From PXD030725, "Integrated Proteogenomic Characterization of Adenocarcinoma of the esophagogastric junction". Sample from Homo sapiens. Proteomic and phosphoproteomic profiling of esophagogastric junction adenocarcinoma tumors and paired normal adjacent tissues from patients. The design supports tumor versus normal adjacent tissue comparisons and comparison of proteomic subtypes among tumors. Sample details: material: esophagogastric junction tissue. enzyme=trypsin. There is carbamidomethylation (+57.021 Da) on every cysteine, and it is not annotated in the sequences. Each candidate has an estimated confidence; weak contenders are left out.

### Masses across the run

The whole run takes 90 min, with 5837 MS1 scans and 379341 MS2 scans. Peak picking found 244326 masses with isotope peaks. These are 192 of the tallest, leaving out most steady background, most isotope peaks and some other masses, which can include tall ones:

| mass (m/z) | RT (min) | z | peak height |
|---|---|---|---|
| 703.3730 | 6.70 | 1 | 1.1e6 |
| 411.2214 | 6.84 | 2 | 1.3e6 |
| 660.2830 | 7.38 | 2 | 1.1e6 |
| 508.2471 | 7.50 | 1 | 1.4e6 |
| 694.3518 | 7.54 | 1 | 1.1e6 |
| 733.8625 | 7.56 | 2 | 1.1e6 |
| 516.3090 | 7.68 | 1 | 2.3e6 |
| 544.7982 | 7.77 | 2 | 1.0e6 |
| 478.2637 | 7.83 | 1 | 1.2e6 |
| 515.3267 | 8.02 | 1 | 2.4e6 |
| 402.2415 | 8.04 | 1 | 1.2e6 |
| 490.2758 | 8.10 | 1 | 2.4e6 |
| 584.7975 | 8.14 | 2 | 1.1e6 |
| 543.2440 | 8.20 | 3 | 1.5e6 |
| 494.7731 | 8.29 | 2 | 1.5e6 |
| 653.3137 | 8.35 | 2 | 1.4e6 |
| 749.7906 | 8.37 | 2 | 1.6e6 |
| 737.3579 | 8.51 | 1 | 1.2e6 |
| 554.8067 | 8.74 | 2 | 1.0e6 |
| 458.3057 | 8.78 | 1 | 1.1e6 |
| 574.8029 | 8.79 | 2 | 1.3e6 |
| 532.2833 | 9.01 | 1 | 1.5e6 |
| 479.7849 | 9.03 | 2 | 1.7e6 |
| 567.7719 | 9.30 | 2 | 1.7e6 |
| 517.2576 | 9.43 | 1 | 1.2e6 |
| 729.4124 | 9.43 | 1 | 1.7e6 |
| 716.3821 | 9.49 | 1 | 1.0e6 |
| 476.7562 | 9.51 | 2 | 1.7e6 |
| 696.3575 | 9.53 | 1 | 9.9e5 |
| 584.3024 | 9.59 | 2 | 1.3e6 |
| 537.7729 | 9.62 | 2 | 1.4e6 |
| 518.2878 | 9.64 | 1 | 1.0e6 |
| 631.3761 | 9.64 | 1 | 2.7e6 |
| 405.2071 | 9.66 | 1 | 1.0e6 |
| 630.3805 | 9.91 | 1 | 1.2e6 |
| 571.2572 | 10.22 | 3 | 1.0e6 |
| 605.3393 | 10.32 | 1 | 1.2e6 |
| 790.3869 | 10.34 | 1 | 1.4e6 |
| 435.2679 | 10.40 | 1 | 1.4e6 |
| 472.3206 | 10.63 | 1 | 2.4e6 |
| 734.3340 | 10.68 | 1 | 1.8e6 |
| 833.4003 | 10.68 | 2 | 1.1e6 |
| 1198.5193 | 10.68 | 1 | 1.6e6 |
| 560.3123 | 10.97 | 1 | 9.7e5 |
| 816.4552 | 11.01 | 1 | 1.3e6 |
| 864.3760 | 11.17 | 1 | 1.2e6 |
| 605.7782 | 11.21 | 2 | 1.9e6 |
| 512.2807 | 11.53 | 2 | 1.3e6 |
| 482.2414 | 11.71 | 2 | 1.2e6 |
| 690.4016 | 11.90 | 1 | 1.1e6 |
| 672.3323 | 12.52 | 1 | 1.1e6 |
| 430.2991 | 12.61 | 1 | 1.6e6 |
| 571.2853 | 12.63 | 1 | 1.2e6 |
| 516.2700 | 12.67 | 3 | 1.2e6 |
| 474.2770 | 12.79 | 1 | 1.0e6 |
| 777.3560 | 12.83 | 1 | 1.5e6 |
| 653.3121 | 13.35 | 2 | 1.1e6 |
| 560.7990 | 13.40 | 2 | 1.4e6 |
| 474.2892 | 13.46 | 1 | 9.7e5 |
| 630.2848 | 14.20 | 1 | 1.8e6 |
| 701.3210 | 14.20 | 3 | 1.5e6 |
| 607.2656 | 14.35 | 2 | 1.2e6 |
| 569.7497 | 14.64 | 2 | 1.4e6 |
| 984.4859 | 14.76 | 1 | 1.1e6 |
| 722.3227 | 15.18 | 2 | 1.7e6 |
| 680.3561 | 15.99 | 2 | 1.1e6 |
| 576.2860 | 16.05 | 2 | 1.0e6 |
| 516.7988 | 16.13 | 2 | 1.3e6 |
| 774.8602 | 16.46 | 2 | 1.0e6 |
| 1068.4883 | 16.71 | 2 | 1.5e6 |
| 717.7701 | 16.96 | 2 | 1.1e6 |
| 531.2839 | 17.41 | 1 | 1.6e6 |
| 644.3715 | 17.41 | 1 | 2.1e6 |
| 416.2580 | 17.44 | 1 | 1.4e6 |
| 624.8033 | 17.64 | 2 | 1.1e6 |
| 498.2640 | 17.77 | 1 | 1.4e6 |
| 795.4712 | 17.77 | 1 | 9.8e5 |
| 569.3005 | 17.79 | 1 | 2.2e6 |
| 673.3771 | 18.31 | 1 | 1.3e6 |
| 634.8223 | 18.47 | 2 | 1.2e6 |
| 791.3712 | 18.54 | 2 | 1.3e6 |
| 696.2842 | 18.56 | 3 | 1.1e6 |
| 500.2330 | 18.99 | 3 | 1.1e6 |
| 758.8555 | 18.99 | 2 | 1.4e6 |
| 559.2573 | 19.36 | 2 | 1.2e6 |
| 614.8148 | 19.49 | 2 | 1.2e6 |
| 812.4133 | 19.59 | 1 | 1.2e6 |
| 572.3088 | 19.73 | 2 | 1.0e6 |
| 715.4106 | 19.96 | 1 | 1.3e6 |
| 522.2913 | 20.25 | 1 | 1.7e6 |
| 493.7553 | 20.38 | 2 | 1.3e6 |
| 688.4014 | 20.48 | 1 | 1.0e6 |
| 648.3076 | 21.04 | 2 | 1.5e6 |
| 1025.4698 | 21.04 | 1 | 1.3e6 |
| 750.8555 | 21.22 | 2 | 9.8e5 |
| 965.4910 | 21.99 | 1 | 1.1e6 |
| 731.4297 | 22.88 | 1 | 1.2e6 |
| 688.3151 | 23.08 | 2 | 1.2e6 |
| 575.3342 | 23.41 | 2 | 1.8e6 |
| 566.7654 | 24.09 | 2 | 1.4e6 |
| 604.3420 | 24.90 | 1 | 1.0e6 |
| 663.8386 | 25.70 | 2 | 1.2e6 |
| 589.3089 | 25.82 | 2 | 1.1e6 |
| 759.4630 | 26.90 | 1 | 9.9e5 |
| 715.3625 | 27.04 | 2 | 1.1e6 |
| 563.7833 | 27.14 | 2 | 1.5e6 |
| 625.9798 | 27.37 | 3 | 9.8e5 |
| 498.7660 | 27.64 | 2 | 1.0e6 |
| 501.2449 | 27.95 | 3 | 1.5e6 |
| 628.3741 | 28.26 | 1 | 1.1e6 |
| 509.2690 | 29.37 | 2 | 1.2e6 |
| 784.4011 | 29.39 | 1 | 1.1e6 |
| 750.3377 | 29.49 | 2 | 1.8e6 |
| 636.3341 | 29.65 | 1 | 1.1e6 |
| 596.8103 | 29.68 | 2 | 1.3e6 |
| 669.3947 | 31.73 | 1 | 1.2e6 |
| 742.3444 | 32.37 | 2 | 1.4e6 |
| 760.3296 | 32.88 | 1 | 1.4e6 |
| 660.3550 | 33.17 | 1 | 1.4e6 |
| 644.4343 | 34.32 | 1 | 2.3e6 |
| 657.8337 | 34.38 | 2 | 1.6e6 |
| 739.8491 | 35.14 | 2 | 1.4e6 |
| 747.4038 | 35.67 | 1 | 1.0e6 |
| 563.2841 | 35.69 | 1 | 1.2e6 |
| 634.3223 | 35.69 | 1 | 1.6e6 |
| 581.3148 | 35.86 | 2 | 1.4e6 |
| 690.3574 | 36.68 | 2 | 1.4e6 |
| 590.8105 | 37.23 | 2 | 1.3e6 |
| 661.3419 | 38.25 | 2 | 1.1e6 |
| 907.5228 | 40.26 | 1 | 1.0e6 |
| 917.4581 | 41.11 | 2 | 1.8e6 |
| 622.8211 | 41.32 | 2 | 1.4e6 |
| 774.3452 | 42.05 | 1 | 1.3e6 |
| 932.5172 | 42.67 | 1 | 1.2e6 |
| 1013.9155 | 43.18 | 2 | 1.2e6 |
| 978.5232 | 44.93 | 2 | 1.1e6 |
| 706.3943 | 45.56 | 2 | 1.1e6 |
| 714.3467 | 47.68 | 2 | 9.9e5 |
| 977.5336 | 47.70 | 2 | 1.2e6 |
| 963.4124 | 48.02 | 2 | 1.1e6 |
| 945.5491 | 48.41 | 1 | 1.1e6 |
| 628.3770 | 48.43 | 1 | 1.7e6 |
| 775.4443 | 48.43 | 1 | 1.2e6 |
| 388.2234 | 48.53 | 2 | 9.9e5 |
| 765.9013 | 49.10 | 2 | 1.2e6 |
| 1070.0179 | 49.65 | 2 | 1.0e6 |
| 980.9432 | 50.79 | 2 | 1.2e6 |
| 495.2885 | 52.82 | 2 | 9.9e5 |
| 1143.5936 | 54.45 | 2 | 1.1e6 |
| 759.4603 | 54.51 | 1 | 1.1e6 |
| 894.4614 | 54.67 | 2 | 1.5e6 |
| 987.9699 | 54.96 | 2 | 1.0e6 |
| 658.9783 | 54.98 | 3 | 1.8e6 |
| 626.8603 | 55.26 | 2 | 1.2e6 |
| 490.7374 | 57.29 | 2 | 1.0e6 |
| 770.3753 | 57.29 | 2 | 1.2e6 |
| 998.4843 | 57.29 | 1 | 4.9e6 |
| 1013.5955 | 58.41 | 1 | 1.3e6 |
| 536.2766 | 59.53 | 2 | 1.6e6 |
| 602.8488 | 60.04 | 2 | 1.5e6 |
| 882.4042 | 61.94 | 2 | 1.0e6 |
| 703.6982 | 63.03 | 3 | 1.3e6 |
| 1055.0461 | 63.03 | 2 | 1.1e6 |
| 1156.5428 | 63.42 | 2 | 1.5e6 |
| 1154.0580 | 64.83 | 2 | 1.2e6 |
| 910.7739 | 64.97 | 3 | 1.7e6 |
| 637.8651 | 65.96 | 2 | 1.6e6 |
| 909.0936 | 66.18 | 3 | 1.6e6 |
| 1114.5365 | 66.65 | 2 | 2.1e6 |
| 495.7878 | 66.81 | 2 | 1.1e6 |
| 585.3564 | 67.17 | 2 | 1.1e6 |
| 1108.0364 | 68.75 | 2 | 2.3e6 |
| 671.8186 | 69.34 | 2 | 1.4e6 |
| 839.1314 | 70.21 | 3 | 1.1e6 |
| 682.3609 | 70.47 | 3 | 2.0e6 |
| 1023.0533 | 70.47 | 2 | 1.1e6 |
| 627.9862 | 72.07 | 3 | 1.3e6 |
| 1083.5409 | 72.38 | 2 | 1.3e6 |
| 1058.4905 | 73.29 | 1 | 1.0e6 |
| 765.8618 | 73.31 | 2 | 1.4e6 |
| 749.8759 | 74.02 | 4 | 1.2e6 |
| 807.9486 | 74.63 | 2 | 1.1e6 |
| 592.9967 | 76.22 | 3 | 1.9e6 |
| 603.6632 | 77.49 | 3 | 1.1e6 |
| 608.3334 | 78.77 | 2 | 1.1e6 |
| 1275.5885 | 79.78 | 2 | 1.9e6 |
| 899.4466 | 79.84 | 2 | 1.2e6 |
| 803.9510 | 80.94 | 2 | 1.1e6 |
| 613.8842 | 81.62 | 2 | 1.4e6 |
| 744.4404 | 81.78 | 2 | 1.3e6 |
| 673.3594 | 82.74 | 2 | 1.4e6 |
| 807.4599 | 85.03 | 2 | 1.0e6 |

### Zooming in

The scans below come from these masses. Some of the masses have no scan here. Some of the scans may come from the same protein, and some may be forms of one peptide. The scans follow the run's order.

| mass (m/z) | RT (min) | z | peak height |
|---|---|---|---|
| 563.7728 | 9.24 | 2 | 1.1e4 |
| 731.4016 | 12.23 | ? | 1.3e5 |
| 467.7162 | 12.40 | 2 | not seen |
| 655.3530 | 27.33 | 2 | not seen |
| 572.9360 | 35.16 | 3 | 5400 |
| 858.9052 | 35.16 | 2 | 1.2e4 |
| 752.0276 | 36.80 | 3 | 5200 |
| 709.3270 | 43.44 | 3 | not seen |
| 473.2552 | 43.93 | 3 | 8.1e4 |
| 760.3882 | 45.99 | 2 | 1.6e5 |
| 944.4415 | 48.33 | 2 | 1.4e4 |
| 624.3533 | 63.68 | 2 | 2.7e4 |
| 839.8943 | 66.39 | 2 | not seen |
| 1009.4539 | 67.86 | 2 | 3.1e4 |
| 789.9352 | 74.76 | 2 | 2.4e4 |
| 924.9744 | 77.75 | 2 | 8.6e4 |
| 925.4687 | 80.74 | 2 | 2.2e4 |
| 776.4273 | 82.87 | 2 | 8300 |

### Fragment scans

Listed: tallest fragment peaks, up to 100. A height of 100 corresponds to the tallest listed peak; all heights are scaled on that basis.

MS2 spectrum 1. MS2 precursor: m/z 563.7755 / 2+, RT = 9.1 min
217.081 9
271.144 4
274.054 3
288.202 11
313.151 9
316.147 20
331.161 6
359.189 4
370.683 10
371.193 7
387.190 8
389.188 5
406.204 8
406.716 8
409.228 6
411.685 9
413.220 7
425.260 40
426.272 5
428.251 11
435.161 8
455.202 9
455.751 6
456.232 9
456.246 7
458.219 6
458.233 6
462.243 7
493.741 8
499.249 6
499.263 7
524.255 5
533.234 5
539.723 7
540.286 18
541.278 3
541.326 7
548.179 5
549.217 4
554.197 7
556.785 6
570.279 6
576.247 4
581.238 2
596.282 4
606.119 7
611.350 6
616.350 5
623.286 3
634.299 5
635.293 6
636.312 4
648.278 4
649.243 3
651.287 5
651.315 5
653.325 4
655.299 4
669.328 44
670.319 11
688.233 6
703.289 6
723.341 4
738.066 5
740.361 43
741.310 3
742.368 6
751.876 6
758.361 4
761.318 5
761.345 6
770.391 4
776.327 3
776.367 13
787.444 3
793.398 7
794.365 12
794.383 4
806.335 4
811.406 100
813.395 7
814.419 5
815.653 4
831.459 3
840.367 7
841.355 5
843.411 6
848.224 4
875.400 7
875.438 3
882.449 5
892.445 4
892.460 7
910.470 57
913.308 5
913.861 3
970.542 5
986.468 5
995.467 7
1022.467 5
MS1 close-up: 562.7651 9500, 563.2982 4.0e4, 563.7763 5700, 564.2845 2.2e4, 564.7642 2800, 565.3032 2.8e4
Marked peaks:
ion	m/z
y2	288.20
y3	425.26
y4	540.29
y5	669.33
y6	740.36
y6²⁺	370.68
y7	811.41
y7²⁺	406.20
y8	910.47
b2	217.08
b3	316.15
b5	458.22
y5-H2O	651.32
y6-NH3	723.34
y7-H2O	793.40
y8-H2O	892.46
internal-EVAA	371.19
Proposed peptide: SEVAAEN[Deamidated]HLR
Certainty: very high
Alternatives: none

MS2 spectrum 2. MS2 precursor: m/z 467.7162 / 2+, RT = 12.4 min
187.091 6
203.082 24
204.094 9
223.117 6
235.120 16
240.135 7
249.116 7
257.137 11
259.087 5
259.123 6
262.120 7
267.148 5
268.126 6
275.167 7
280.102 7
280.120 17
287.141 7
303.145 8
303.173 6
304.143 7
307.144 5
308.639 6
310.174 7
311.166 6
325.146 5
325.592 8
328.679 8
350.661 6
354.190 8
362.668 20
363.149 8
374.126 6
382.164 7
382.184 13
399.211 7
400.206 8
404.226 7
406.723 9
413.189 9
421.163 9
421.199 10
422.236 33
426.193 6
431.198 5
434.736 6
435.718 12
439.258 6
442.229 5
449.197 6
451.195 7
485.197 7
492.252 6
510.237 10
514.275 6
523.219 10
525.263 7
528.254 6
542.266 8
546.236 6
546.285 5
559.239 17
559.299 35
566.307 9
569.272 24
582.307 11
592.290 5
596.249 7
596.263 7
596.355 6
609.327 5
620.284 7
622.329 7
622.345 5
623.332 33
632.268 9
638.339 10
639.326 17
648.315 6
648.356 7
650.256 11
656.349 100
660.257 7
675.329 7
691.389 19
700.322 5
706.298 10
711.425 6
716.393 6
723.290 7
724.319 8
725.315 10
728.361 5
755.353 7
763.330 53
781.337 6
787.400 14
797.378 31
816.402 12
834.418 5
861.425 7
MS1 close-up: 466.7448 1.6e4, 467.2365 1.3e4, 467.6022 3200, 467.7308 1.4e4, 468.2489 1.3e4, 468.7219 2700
Marked peaks:
ion	m/z
y2	275.17
y3	422.24
y4	559.30
y5	656.35
y5²⁺	328.68
y6	787.40
b5	660.26
y3-H2O	404.23
y4-NH3	542.27
y5-NH3	639.33
b4-CH4SO	449.20
b5-CH4SO	596.26
b6-CH4SO	724.32
a5	632.27
precursor-CH4SO²⁺	435.72
internal-PHF	382.18
internal-HFQ	413.19
Proposed peptide: M[Oxidation]MPHFQK
Certainty: high
Alternatives: MM[Oxidation]PHFQK (very low)
Too few site-determining ions to place the modification firmly.

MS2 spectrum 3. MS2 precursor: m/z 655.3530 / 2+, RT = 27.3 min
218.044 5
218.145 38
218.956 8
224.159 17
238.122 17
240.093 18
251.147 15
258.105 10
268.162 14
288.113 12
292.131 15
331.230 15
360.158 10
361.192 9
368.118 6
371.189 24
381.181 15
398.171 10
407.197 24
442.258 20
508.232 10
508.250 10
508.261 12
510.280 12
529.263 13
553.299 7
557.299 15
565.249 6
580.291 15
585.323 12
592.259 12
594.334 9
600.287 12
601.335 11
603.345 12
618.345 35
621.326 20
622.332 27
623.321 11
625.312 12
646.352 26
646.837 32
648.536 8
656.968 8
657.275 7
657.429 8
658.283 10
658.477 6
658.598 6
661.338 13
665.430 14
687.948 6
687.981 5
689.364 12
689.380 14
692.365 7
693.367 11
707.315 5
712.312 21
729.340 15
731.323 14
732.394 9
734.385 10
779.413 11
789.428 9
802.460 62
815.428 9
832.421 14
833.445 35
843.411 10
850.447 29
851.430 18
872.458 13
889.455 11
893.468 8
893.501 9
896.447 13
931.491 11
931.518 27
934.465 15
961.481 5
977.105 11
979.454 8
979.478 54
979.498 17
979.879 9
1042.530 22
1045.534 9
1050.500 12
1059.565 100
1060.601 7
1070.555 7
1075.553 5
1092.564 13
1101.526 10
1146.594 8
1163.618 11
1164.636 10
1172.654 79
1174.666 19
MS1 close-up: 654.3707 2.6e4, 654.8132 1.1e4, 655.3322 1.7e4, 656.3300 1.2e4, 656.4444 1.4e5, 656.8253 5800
Marked peaks:
ion	m/z
y3	331.23
y6	618.35
y7	689.38
y8	802.46
y9	931.52
y10	1059.57
y11	1172.65
b2	251.15
b4	508.25
b5	621.33
b6	692.37
b7	779.41
b8	850.45
b9	979.48
b10	1092.56
b11	1163.62
y4-H2O	442.26
y10-NH3	1042.53
b3-H2O	361.19
b8-H2O	832.42
b9-H2O	961.48
b10-NH3	1075.55
b11-NH3	1146.59
precursor-H2O²⁺	646.35
precursor-NH3²⁺	646.84
internal-QE	258.11
internal-LQE	371.19
Proposed peptide: HLQELASAELAK
Certainty: very high
Alternatives: none

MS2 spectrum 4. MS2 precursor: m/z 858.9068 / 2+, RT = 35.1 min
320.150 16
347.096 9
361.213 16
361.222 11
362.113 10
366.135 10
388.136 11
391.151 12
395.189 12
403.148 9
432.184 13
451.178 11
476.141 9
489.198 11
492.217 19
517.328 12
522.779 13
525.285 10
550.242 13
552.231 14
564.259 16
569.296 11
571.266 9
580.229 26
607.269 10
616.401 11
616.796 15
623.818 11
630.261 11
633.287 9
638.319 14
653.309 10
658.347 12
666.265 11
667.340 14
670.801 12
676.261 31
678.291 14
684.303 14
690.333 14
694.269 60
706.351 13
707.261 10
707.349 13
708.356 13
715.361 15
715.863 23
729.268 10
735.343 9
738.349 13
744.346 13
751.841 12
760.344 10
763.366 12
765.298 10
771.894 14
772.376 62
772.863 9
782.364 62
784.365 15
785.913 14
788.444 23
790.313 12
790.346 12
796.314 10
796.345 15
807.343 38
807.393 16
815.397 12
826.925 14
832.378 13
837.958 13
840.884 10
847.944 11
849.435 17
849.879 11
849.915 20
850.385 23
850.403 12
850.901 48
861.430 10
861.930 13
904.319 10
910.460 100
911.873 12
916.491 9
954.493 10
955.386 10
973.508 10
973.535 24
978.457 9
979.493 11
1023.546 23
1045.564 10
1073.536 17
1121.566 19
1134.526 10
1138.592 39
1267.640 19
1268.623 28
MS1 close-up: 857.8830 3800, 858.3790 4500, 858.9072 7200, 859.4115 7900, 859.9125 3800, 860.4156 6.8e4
Marked peaks:
ion	m/z
y3	361.22
y6	782.36
y7	910.46
y8	1023.55
y9²⁺	569.30
y11²⁺	707.35
y13²⁺	815.40
b4	451.18
b5	580.23
b6	694.27
b7	807.34
y12-NH3²⁺	763.37
b6-H2O	676.26
b7-NH3	790.31
a5	552.23
precursor-H2O²⁺	849.92
precursor-NH3²⁺	850.39
Proposed peptide: SSEFENIKEEYSVR
Certainty: very high
Alternatives: none

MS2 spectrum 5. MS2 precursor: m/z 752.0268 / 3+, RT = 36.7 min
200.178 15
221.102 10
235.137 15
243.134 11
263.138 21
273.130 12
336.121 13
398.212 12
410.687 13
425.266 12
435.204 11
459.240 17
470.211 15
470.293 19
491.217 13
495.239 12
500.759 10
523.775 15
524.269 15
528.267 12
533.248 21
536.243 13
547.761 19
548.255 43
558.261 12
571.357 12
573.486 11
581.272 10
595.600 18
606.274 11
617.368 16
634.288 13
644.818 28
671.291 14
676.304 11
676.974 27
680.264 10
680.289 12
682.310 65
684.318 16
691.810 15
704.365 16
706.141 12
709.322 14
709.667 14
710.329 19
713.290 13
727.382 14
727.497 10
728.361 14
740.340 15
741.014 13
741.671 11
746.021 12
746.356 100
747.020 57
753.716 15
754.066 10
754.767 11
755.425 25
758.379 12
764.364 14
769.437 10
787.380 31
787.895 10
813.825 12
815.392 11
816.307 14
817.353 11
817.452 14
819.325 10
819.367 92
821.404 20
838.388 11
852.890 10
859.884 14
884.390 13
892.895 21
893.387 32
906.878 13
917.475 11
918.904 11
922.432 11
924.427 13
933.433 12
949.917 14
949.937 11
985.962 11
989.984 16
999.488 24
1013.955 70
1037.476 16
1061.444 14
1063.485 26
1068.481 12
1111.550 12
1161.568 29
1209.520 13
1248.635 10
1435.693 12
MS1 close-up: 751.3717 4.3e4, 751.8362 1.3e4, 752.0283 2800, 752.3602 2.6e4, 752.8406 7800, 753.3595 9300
Marked peaks:
ion	m/z
y4	581.27
y5	682.31
y6	819.37
y8	1037.48
y9²⁺	547.76
y10	1209.52
y14²⁺	892.90
y16²⁺	1013.96
y16³⁺	676.30
y17²⁺	1063.49
y17³⁺	709.32
b4	470.29
b5	617.37
b7	917.48
b7²⁺	459.24
b11²⁺	644.82
b12	1435.69
y3-NH3	435.20
y14-NH3²⁺	884.39
a2	200.18
precursor-H2O³⁺	746.02
precursor-NH3³⁺	746.36
Proposed peptide: KVELFHYQDGAFHTEYNR
Certainty: very high
Alternatives: none

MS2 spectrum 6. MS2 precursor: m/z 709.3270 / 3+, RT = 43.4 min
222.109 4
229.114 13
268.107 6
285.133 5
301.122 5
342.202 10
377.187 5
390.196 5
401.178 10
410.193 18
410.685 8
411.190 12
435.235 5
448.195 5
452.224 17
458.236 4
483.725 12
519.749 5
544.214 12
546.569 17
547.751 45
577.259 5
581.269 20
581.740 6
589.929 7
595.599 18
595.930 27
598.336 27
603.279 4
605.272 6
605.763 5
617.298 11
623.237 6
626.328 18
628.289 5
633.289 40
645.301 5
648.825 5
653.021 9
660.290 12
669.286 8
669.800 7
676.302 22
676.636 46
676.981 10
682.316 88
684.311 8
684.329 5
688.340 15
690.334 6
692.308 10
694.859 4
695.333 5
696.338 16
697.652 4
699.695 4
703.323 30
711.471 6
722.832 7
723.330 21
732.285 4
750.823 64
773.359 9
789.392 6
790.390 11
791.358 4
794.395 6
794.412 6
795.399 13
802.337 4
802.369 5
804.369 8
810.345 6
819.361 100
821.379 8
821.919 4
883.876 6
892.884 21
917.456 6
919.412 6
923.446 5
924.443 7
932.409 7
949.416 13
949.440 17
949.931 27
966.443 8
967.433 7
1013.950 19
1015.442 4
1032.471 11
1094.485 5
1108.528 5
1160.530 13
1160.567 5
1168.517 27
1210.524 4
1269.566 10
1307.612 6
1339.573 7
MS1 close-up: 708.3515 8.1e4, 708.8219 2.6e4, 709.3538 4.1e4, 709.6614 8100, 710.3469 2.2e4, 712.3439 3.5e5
Relative to scan 5, this peptide measures about 128.10 Da lighter. The peaks in common include scan 5's y4, y5, y6, y9²⁺, y14²⁺, y16²⁺ and y16³⁺. Moved by the same mass: that scan's b4 to 342.20 (b3 here), b7 to 789.39 (b6 here), b12 to 1307.61 (b11 here).
Marked peaks:
ion	m/z
y3	452.22
y4	581.27
y5	682.32
y6	819.36
y6²⁺	410.19
y7	966.44
y7²⁺	483.73
y9	1094.49
y9²⁺	547.75
y10²⁺	605.27
y11²⁺	669.29
y12²⁺	750.82
y14²⁺	892.88
y14³⁺	595.60
y15²⁺	949.44
y15³⁺	633.29
y16²⁺	1013.95
y16³⁺	676.30
b2	229.11
b3	342.20
b5	626.33
b6	789.39
b7	917.46
b8	1032.47
b10	1160.53
b11	1307.61
b12²⁺	722.83
b13²⁺	773.36
b15²⁺	919.41
y6-NH3	802.34
y6-H2O²⁺	401.18
y7-NH3	949.42
y11-H2O²⁺	660.29
y13-H2O²⁺	810.35
y14-H2O²⁺	883.88
b8-NH3	1015.44
b11-H2O²⁺	645.30
b16-H2O²⁺	967.43
a5	598.34
precursor-H2O³⁺	703.32
internal-FH	285.13
internal-FHY	448.20
internal-HYQD	544.21
y14³⁺ isotope	595.93
y16³⁺ isotope	676.64
Proposed peptide: VELFHYQDGAFHTEYNR
Certainty: very high
Alternatives: none

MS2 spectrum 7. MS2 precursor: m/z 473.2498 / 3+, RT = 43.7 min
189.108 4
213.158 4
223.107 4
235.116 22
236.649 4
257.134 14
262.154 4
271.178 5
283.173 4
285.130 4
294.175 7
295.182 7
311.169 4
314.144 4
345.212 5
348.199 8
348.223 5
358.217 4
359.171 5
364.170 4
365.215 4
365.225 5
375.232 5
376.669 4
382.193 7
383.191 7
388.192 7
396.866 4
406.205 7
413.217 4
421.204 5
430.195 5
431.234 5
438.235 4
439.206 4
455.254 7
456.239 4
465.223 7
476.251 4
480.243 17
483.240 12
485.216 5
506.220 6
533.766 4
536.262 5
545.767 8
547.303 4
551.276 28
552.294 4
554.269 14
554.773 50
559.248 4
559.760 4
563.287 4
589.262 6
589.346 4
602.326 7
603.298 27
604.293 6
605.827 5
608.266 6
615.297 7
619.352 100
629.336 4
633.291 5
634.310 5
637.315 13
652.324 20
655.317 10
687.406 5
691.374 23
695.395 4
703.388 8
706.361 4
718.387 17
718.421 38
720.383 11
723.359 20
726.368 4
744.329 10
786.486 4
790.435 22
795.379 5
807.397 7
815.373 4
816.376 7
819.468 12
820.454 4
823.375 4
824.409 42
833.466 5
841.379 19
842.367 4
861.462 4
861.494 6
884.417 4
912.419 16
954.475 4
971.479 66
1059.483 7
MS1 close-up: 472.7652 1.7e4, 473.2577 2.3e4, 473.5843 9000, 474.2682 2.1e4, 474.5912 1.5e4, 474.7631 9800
Marked peaks:
ion	m/z
y2	294.18
y3	365.22
y4	480.24
y5	551.28
y6	652.32
y7	723.36
y8	824.41
y9	971.48
y10²⁺	554.77
y11²⁺	603.30
b2	213.16
b6	695.40
b6²⁺	348.20
y6-H2O	634.31
y8-NH3	807.40
y10-H2O²⁺	545.77
internal-FTAT	421.20
internal-PHFTA	554.27
internal-PHFTAT	655.32
Proposed peptide: VIPHFTATADAFK
Certainty: very high
Alternatives: none

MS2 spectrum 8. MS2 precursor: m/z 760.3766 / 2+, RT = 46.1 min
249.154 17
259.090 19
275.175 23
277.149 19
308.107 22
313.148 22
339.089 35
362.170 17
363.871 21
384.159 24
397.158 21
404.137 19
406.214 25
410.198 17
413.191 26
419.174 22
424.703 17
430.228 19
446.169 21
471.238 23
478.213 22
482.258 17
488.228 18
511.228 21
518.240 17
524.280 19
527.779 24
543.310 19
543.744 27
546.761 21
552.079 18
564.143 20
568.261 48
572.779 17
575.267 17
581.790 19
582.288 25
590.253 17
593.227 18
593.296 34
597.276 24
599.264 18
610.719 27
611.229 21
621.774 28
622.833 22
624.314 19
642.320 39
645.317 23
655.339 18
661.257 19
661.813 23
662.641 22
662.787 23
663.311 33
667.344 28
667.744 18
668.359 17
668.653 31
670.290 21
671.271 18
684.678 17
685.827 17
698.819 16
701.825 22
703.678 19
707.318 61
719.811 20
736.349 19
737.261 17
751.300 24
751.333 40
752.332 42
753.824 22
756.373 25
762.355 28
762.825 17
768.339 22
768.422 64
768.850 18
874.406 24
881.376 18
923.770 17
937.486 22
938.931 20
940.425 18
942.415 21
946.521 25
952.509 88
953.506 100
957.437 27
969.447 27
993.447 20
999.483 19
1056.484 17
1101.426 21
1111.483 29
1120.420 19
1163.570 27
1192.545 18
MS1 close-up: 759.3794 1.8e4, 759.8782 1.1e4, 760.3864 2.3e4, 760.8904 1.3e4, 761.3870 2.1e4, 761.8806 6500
Marked peaks:
ion	m/z
y4	430.23
y5	543.31
y7	768.42
y9	952.51
y12²⁺	655.34
b5	568.26
b7	752.33
y11-NH3²⁺	597.28
y9 isotope	953.51
Proposed peptide: [Gln->pyro-Glu]-QVVEEPSPQLPADK
Certainty: high
Alternatives: none

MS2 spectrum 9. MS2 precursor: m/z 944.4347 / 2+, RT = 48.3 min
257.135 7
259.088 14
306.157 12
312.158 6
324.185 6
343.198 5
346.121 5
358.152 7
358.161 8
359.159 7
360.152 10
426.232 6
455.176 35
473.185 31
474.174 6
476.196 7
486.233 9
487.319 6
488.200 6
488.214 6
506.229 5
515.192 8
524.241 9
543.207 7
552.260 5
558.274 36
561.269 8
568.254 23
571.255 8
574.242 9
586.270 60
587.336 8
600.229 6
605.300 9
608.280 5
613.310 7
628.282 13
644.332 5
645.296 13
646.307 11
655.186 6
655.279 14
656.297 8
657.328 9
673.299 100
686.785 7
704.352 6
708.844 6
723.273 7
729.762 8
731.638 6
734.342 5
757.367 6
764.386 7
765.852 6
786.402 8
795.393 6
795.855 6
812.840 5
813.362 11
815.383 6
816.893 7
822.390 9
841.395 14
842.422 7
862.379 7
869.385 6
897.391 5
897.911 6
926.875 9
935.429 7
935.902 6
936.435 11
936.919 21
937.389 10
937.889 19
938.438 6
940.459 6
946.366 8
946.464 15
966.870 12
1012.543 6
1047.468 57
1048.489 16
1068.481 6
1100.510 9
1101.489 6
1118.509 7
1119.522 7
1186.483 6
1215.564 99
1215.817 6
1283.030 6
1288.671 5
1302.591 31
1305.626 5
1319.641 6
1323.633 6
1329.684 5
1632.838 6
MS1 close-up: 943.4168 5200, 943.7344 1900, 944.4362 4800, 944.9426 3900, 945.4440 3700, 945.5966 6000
Marked peaks:
ion	m/z
y2	306.16
y4	506.23
y5	605.30
y6	734.34
y9	1047.47
y9²⁺	524.24
y10	1118.51
y11	1215.56
y11²⁺	608.28
y12	1302.59
y14²⁺	765.85
y15²⁺	815.38
b2	259.09
b3	358.16
b4	473.19
b5	586.27
b6	673.30
b8	841.40
b9	938.44
y10-H2O	1100.51
y10-NH3	1101.49
b4-H2O	455.18
b5-H2O	568.25
b6-H2O	655.28
a5	558.27
precursor-H2O²⁺	935.43
precursor-NH3²⁺	935.90
internal-ESE	346.12
y10 isotope	1119.52
Proposed peptide: EEVDLSPAPESEVEAMR
Certainty: very high
Alternatives: none

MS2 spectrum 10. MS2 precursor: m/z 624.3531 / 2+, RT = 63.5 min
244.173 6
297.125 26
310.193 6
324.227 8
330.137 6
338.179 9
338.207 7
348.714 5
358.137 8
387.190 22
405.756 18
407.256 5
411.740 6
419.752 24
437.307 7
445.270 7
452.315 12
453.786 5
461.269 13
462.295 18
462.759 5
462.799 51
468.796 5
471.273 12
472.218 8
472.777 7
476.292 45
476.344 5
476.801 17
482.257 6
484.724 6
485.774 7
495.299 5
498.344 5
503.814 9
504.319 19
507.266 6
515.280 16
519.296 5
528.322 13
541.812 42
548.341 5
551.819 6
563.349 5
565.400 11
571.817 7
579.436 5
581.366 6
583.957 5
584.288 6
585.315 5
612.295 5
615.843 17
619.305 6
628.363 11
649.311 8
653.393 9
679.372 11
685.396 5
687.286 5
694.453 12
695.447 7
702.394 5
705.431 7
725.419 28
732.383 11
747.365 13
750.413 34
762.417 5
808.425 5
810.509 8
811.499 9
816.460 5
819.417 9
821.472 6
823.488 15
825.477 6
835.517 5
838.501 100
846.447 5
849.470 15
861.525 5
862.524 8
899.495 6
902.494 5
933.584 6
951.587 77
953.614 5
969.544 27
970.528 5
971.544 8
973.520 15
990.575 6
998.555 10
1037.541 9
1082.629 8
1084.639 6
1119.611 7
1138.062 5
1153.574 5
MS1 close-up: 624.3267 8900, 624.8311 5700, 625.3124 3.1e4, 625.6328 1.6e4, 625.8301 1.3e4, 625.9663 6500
Marked peaks:
ion	m/z
y2	297.13
y7	861.53
y8	990.58
y9	1119.61
b3	387.19
b4	515.28
b6	725.42
b7	838.50
b7²⁺	419.75
b8	951.59
b8²⁺	476.29
b9	1082.63
b9²⁺	541.81
b7-NH3	821.47
b8-H2O	933.58
a7	810.51
precursor-NH3²⁺	615.84
internal-PLL	324.23
Proposed peptide: KEEKPLLIMF
Certainty: very high
Alternatives: none

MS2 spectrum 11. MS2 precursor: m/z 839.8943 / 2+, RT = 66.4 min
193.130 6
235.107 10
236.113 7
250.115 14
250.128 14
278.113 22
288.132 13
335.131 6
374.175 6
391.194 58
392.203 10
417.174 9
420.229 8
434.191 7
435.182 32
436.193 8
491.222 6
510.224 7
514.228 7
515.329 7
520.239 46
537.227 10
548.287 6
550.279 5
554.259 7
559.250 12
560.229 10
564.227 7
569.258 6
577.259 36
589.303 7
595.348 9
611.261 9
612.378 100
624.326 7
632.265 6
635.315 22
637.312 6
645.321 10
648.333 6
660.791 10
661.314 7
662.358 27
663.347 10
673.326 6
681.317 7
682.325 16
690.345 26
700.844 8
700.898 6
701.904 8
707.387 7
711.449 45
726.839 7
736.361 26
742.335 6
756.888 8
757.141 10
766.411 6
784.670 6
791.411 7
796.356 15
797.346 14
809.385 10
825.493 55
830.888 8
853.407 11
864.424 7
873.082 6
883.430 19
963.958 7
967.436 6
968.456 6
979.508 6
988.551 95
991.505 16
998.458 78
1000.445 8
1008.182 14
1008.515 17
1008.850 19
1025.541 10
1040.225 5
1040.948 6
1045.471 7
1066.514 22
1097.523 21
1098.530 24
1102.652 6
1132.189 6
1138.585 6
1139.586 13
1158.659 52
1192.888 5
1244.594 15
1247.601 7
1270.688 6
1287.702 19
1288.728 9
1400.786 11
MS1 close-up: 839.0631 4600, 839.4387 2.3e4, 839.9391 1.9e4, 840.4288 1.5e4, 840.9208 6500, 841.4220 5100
Marked peaks:
ion	m/z
y3	420.23
y4	548.29
y5	635.32
y6	736.36
y7	883.43
y8	998.46
y9	1097.52
y10	1244.59
b2	235.11
b4	435.18
b6	681.32
b7	796.36
y8-NH3²⁺	491.22
b3-H2O	288.13
b4-H2O	417.17
precursor-H2O²⁺	830.89
y9 isotope	1098.53
Proposed peptide: FSAEFVDFTSQCLK
Certainty: very high
Alternatives: none
Likely also present: NYLEGIYNVPVAAVR, 2+, precursor 839.45. Ions: b2 278.11, b3 391.19, y5 515.33, b4 520.24, b5 577.26, y6 612.38, b6 690.35, y7 711.45, y8 825.49, b7 853.41, y9 988.55, b9 1066.51, y11 1158.66, y12 1287.70, y13 1400.79

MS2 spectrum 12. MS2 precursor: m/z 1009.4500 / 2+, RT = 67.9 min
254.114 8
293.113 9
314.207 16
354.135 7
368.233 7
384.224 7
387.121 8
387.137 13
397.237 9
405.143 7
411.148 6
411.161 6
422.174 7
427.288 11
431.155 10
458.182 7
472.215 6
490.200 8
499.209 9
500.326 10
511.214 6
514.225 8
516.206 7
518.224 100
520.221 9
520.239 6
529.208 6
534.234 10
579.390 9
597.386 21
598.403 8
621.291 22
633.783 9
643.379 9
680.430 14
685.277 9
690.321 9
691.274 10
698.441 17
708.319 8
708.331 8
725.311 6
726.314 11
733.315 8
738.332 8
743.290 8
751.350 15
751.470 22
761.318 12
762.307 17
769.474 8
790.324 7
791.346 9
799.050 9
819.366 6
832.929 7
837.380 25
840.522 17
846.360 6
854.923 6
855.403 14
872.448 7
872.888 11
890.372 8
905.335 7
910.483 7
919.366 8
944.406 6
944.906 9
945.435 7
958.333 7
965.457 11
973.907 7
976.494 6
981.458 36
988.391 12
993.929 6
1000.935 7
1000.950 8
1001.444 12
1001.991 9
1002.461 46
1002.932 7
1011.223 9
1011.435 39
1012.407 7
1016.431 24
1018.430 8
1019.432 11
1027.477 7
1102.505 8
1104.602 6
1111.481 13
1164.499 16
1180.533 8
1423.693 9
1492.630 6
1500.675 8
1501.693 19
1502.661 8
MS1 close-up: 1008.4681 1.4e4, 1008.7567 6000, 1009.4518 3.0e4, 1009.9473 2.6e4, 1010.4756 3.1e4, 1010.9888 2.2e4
Marked peaks:
ion	m/z
y4	518.22
y7	790.32
y8	919.37
y9	1016.43
b3	354.14
b4	411.16
b6	621.29
b7	708.33
b8	855.40
b9	1002.46
b14	1500.68
b5-H2O	490.20
b7-H2O	690.32
b8-H2O	837.38
precursor-NH3²⁺	1000.94
internal-PESGQ	499.21
precursor-NH3²⁺ isotope	1001.44
Proposed peptide: SEHGPISFFPESGQPECL
Certainty: high
Alternatives: none

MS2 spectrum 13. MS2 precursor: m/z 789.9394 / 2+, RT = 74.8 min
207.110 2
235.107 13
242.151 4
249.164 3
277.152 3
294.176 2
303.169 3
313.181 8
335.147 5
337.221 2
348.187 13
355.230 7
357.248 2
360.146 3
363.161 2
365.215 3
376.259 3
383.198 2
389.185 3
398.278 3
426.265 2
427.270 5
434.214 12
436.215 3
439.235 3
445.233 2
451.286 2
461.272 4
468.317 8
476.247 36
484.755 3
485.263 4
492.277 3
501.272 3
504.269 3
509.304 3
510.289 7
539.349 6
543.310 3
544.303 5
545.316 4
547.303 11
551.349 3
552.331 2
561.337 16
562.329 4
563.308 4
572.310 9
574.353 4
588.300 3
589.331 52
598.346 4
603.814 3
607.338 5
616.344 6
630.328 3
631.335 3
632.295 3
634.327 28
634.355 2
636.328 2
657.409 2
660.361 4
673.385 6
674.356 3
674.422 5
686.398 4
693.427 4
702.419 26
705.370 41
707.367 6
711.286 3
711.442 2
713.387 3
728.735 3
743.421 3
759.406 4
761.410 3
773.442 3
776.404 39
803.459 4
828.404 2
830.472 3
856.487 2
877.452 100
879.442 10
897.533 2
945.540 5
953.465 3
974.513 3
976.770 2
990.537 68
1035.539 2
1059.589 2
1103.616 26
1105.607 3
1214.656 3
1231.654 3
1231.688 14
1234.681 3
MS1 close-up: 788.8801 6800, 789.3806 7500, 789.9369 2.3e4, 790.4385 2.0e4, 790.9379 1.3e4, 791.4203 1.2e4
Marked peaks:
ion	m/z
y2	335.15
y3	434.21
y4	547.30
y5	634.33
y6	705.37
y7	776.40
y8	877.45
y8²⁺	439.24
y9	990.54
y10	1103.62
y11	1231.69
y11²⁺	616.34
b2	235.11
b3	348.19
b4	476.25
b5	589.33
b6	702.42
b7	803.46
b9	945.54
y10-H2O²⁺	543.31
y11-NH3	1214.66
y11-H2O²⁺	607.34
b5-NH3	572.31
b8-H2O	856.49
a2	207.11
a5	561.34
a6	674.42
internal-IQ	242.15
internal-IQL	355.23
internal-IQLI	468.32
Proposed peptide: YAIQLITAASLVCR
Certainty: very high
Alternatives: none

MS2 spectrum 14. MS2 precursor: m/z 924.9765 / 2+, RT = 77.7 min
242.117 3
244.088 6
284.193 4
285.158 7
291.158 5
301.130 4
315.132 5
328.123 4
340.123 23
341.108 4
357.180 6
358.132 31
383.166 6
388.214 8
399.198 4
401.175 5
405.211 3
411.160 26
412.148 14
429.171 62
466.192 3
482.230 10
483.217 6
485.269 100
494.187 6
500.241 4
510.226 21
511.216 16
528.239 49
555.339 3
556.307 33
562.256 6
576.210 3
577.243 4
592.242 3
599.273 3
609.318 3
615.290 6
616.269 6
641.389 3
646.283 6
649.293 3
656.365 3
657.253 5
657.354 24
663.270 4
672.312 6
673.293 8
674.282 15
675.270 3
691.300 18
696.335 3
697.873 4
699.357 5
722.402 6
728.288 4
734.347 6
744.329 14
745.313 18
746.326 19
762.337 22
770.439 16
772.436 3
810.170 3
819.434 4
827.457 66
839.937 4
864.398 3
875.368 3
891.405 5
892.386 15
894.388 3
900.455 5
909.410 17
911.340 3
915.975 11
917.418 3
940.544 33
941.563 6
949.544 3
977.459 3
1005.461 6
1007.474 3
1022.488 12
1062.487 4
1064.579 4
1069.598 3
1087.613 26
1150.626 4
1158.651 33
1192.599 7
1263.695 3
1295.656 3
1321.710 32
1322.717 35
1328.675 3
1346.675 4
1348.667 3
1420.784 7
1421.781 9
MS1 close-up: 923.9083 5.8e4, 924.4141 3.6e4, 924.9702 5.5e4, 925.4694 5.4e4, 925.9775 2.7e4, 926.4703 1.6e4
Marked peaks:
ion	m/z
y4	388.21
y5	485.27
y6	556.31
y7	657.35
y8	770.44
y9	827.46
y10	940.54
y11	1087.61
y12	1158.65
y13	1321.71
y14	1420.78
b3	358.13
b4	429.17
b5	528.24
b6	691.30
b7	762.34
b8	909.41
b9	1022.49
b11	1192.60
y11-H2O	1069.60
b3-H2O	340.12
b3-NH3	341.11
b4-H2O	411.16
b4-NH3	412.15
b5-H2O	510.23
b5-NH3	511.22
b6-H2O	673.29
b6-NH3	674.28
b7-H2O	744.33
b7-NH3	745.31
b8-H2O	891.41
b8-NH3	892.39
b9-NH3	1005.46
b10-NH3	1062.49
b13-H2O	1346.68
a4	401.18
a5	500.24
a7	734.35
precursor-H2O²⁺	915.98
internal-LGL	284.19
internal-NNAV	399.20
internal-AVYA	405.21
y13 isotope	1322.72
y14 isotope	1421.78
Proposed peptide: ENNAVYAFLGLTAPPGSK
Certainty: very high
Alternatives: none

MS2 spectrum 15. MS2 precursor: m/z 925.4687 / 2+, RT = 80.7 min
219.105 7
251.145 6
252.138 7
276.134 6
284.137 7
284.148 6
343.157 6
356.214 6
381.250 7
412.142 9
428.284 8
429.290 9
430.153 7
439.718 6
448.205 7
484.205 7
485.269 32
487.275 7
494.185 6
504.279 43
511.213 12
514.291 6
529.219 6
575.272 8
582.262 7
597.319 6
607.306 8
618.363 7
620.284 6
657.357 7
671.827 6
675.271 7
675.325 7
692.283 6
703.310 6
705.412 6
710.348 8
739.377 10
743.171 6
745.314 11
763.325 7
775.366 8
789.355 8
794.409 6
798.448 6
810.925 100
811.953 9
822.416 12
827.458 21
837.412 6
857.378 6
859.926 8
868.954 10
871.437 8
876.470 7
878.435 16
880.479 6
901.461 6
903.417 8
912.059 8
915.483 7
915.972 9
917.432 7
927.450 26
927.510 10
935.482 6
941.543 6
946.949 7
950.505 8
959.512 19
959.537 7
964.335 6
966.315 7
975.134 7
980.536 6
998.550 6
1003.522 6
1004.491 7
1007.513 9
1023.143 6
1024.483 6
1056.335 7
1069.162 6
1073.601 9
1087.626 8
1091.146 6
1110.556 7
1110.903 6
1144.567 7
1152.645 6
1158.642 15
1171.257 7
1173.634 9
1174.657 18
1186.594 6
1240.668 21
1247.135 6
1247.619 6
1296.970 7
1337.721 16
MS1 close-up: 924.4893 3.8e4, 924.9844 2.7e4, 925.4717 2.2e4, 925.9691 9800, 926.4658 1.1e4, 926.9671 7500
Marked peaks:
ion	m/z
y5	485.27
y7	657.36
y9	827.46
y11	1087.63
y12	1158.64
b4	430.15
b5	529.22
b6	692.28
b7	763.33
b4-H2O	412.14
b5-H2O	511.21
b6-NH3	675.27
b7-H2O	745.31
Proposed peptide: ENN[Deamidated]AVYAFLGLTAPPGSK
Certainty: low
Alternatives: EN[Deamidated]NAVYAFLGLTAPPGSK (very low)
Too few site-determining ions to place the modification firmly.

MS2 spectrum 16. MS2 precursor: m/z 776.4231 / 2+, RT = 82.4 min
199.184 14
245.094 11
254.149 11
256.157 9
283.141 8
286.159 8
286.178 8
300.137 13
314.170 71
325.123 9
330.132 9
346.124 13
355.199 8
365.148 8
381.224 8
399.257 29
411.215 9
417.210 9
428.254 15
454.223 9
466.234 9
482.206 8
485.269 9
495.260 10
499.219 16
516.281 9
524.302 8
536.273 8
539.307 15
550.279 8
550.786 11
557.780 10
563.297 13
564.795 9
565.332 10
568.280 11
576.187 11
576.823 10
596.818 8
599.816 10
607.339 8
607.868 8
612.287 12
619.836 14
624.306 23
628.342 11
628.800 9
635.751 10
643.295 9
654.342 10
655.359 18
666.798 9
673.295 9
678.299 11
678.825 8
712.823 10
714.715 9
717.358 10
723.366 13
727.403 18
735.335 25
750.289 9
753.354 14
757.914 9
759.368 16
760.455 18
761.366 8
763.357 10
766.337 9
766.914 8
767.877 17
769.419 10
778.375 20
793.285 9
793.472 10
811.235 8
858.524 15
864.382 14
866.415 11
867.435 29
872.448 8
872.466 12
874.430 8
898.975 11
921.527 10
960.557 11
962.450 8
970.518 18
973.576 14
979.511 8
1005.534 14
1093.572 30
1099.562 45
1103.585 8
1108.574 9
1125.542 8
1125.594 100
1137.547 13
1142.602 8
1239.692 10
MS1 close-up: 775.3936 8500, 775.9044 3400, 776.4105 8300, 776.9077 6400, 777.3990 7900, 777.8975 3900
Marked peaks:
ion	m/z
y4	499.22
y5	612.29
y6	759.37
y7	872.45
y10	1125.59
y10²⁺	563.30
y11²⁺	619.84
b3	314.17
b5	524.30
b8	793.47
a3	286.18
internal-PGV	254.15
Proposed peptide: AEIIPGVLFIDEVH
Certainty: very high
Alternatives: none

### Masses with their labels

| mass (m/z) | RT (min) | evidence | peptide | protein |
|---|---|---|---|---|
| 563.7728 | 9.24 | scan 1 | SEVAAEN[Deamidated]HLR | PDIA5 |
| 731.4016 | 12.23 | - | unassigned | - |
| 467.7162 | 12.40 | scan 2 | M[Oxidation]MPHFQK (site uncertain) | PDIA5 |
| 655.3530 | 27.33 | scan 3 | HLQELASAELAK | ZNF512 |
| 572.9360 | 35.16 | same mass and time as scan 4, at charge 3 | SSEFENIKEEYSVR | PDIA5 |
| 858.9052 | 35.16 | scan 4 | SSEFENIKEEYSVR | PDIA5 |
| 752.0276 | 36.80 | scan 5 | KVELFHYQDGAFHTEYNR | PDIA5 |
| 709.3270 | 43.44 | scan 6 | VELFHYQDGAFHTEYNR | PDIA5 |
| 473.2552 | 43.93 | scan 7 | VIPHFTATADAFK | PDIA5 |
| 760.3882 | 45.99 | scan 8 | [Gln->pyro-Glu]-QVVEEPSPQLPADK | MAP2K6 |
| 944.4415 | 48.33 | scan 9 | EEVDLSPAPESEVEAMR | AAR2 |
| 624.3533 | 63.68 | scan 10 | KEEKPLLIMF | PDIA5 |
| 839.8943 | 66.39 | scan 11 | FSAEFVDFTSQCLK | MAP2K6 |
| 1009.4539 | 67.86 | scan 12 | SEHGPISFFPESGQPECL | ZNF512 |
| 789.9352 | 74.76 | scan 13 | YAIQLITAASLVCR | RUVBL2 |
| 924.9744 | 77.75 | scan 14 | ENNAVYAFLGLTAPPGSK | SH3BGRL |
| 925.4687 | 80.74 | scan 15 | ENN[Deamidated]AVYAFLGLTAPPGSK (site uncertain) | SH3BGRL |
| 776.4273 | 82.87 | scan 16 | AEIIPGVLFIDEVH | RUVBL2 |

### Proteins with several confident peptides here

- Scans 1, 2, 4, 5, 6, 7 and 10: 7 peptides of Protein disulfide-isomerase A5 (PDIA5, Q14554). These scans cover residues 56-65, 107-124, 168-177, 188-194, 212-225 and 432-444 of its 519 residues.
- Scans 3 and 12: 2 peptides of Zinc finger protein 512 (ZNF512, Q96ME7). These scans cover residues 308-325 and 349-360 of its 567 residues.
- Scans 8 and 11: 2 peptides of Dual specificity mitogen-activated protein kinase kinase 6 (MAP2K6, P52564). These scans cover residues 269-296 of its 334 residues.
- Scans 13 and 16: 2 peptides of RuvB-like 2 (RUVBL2, Q9Y230). These scans cover residues 289-302 and 401-414 of its 463 residues.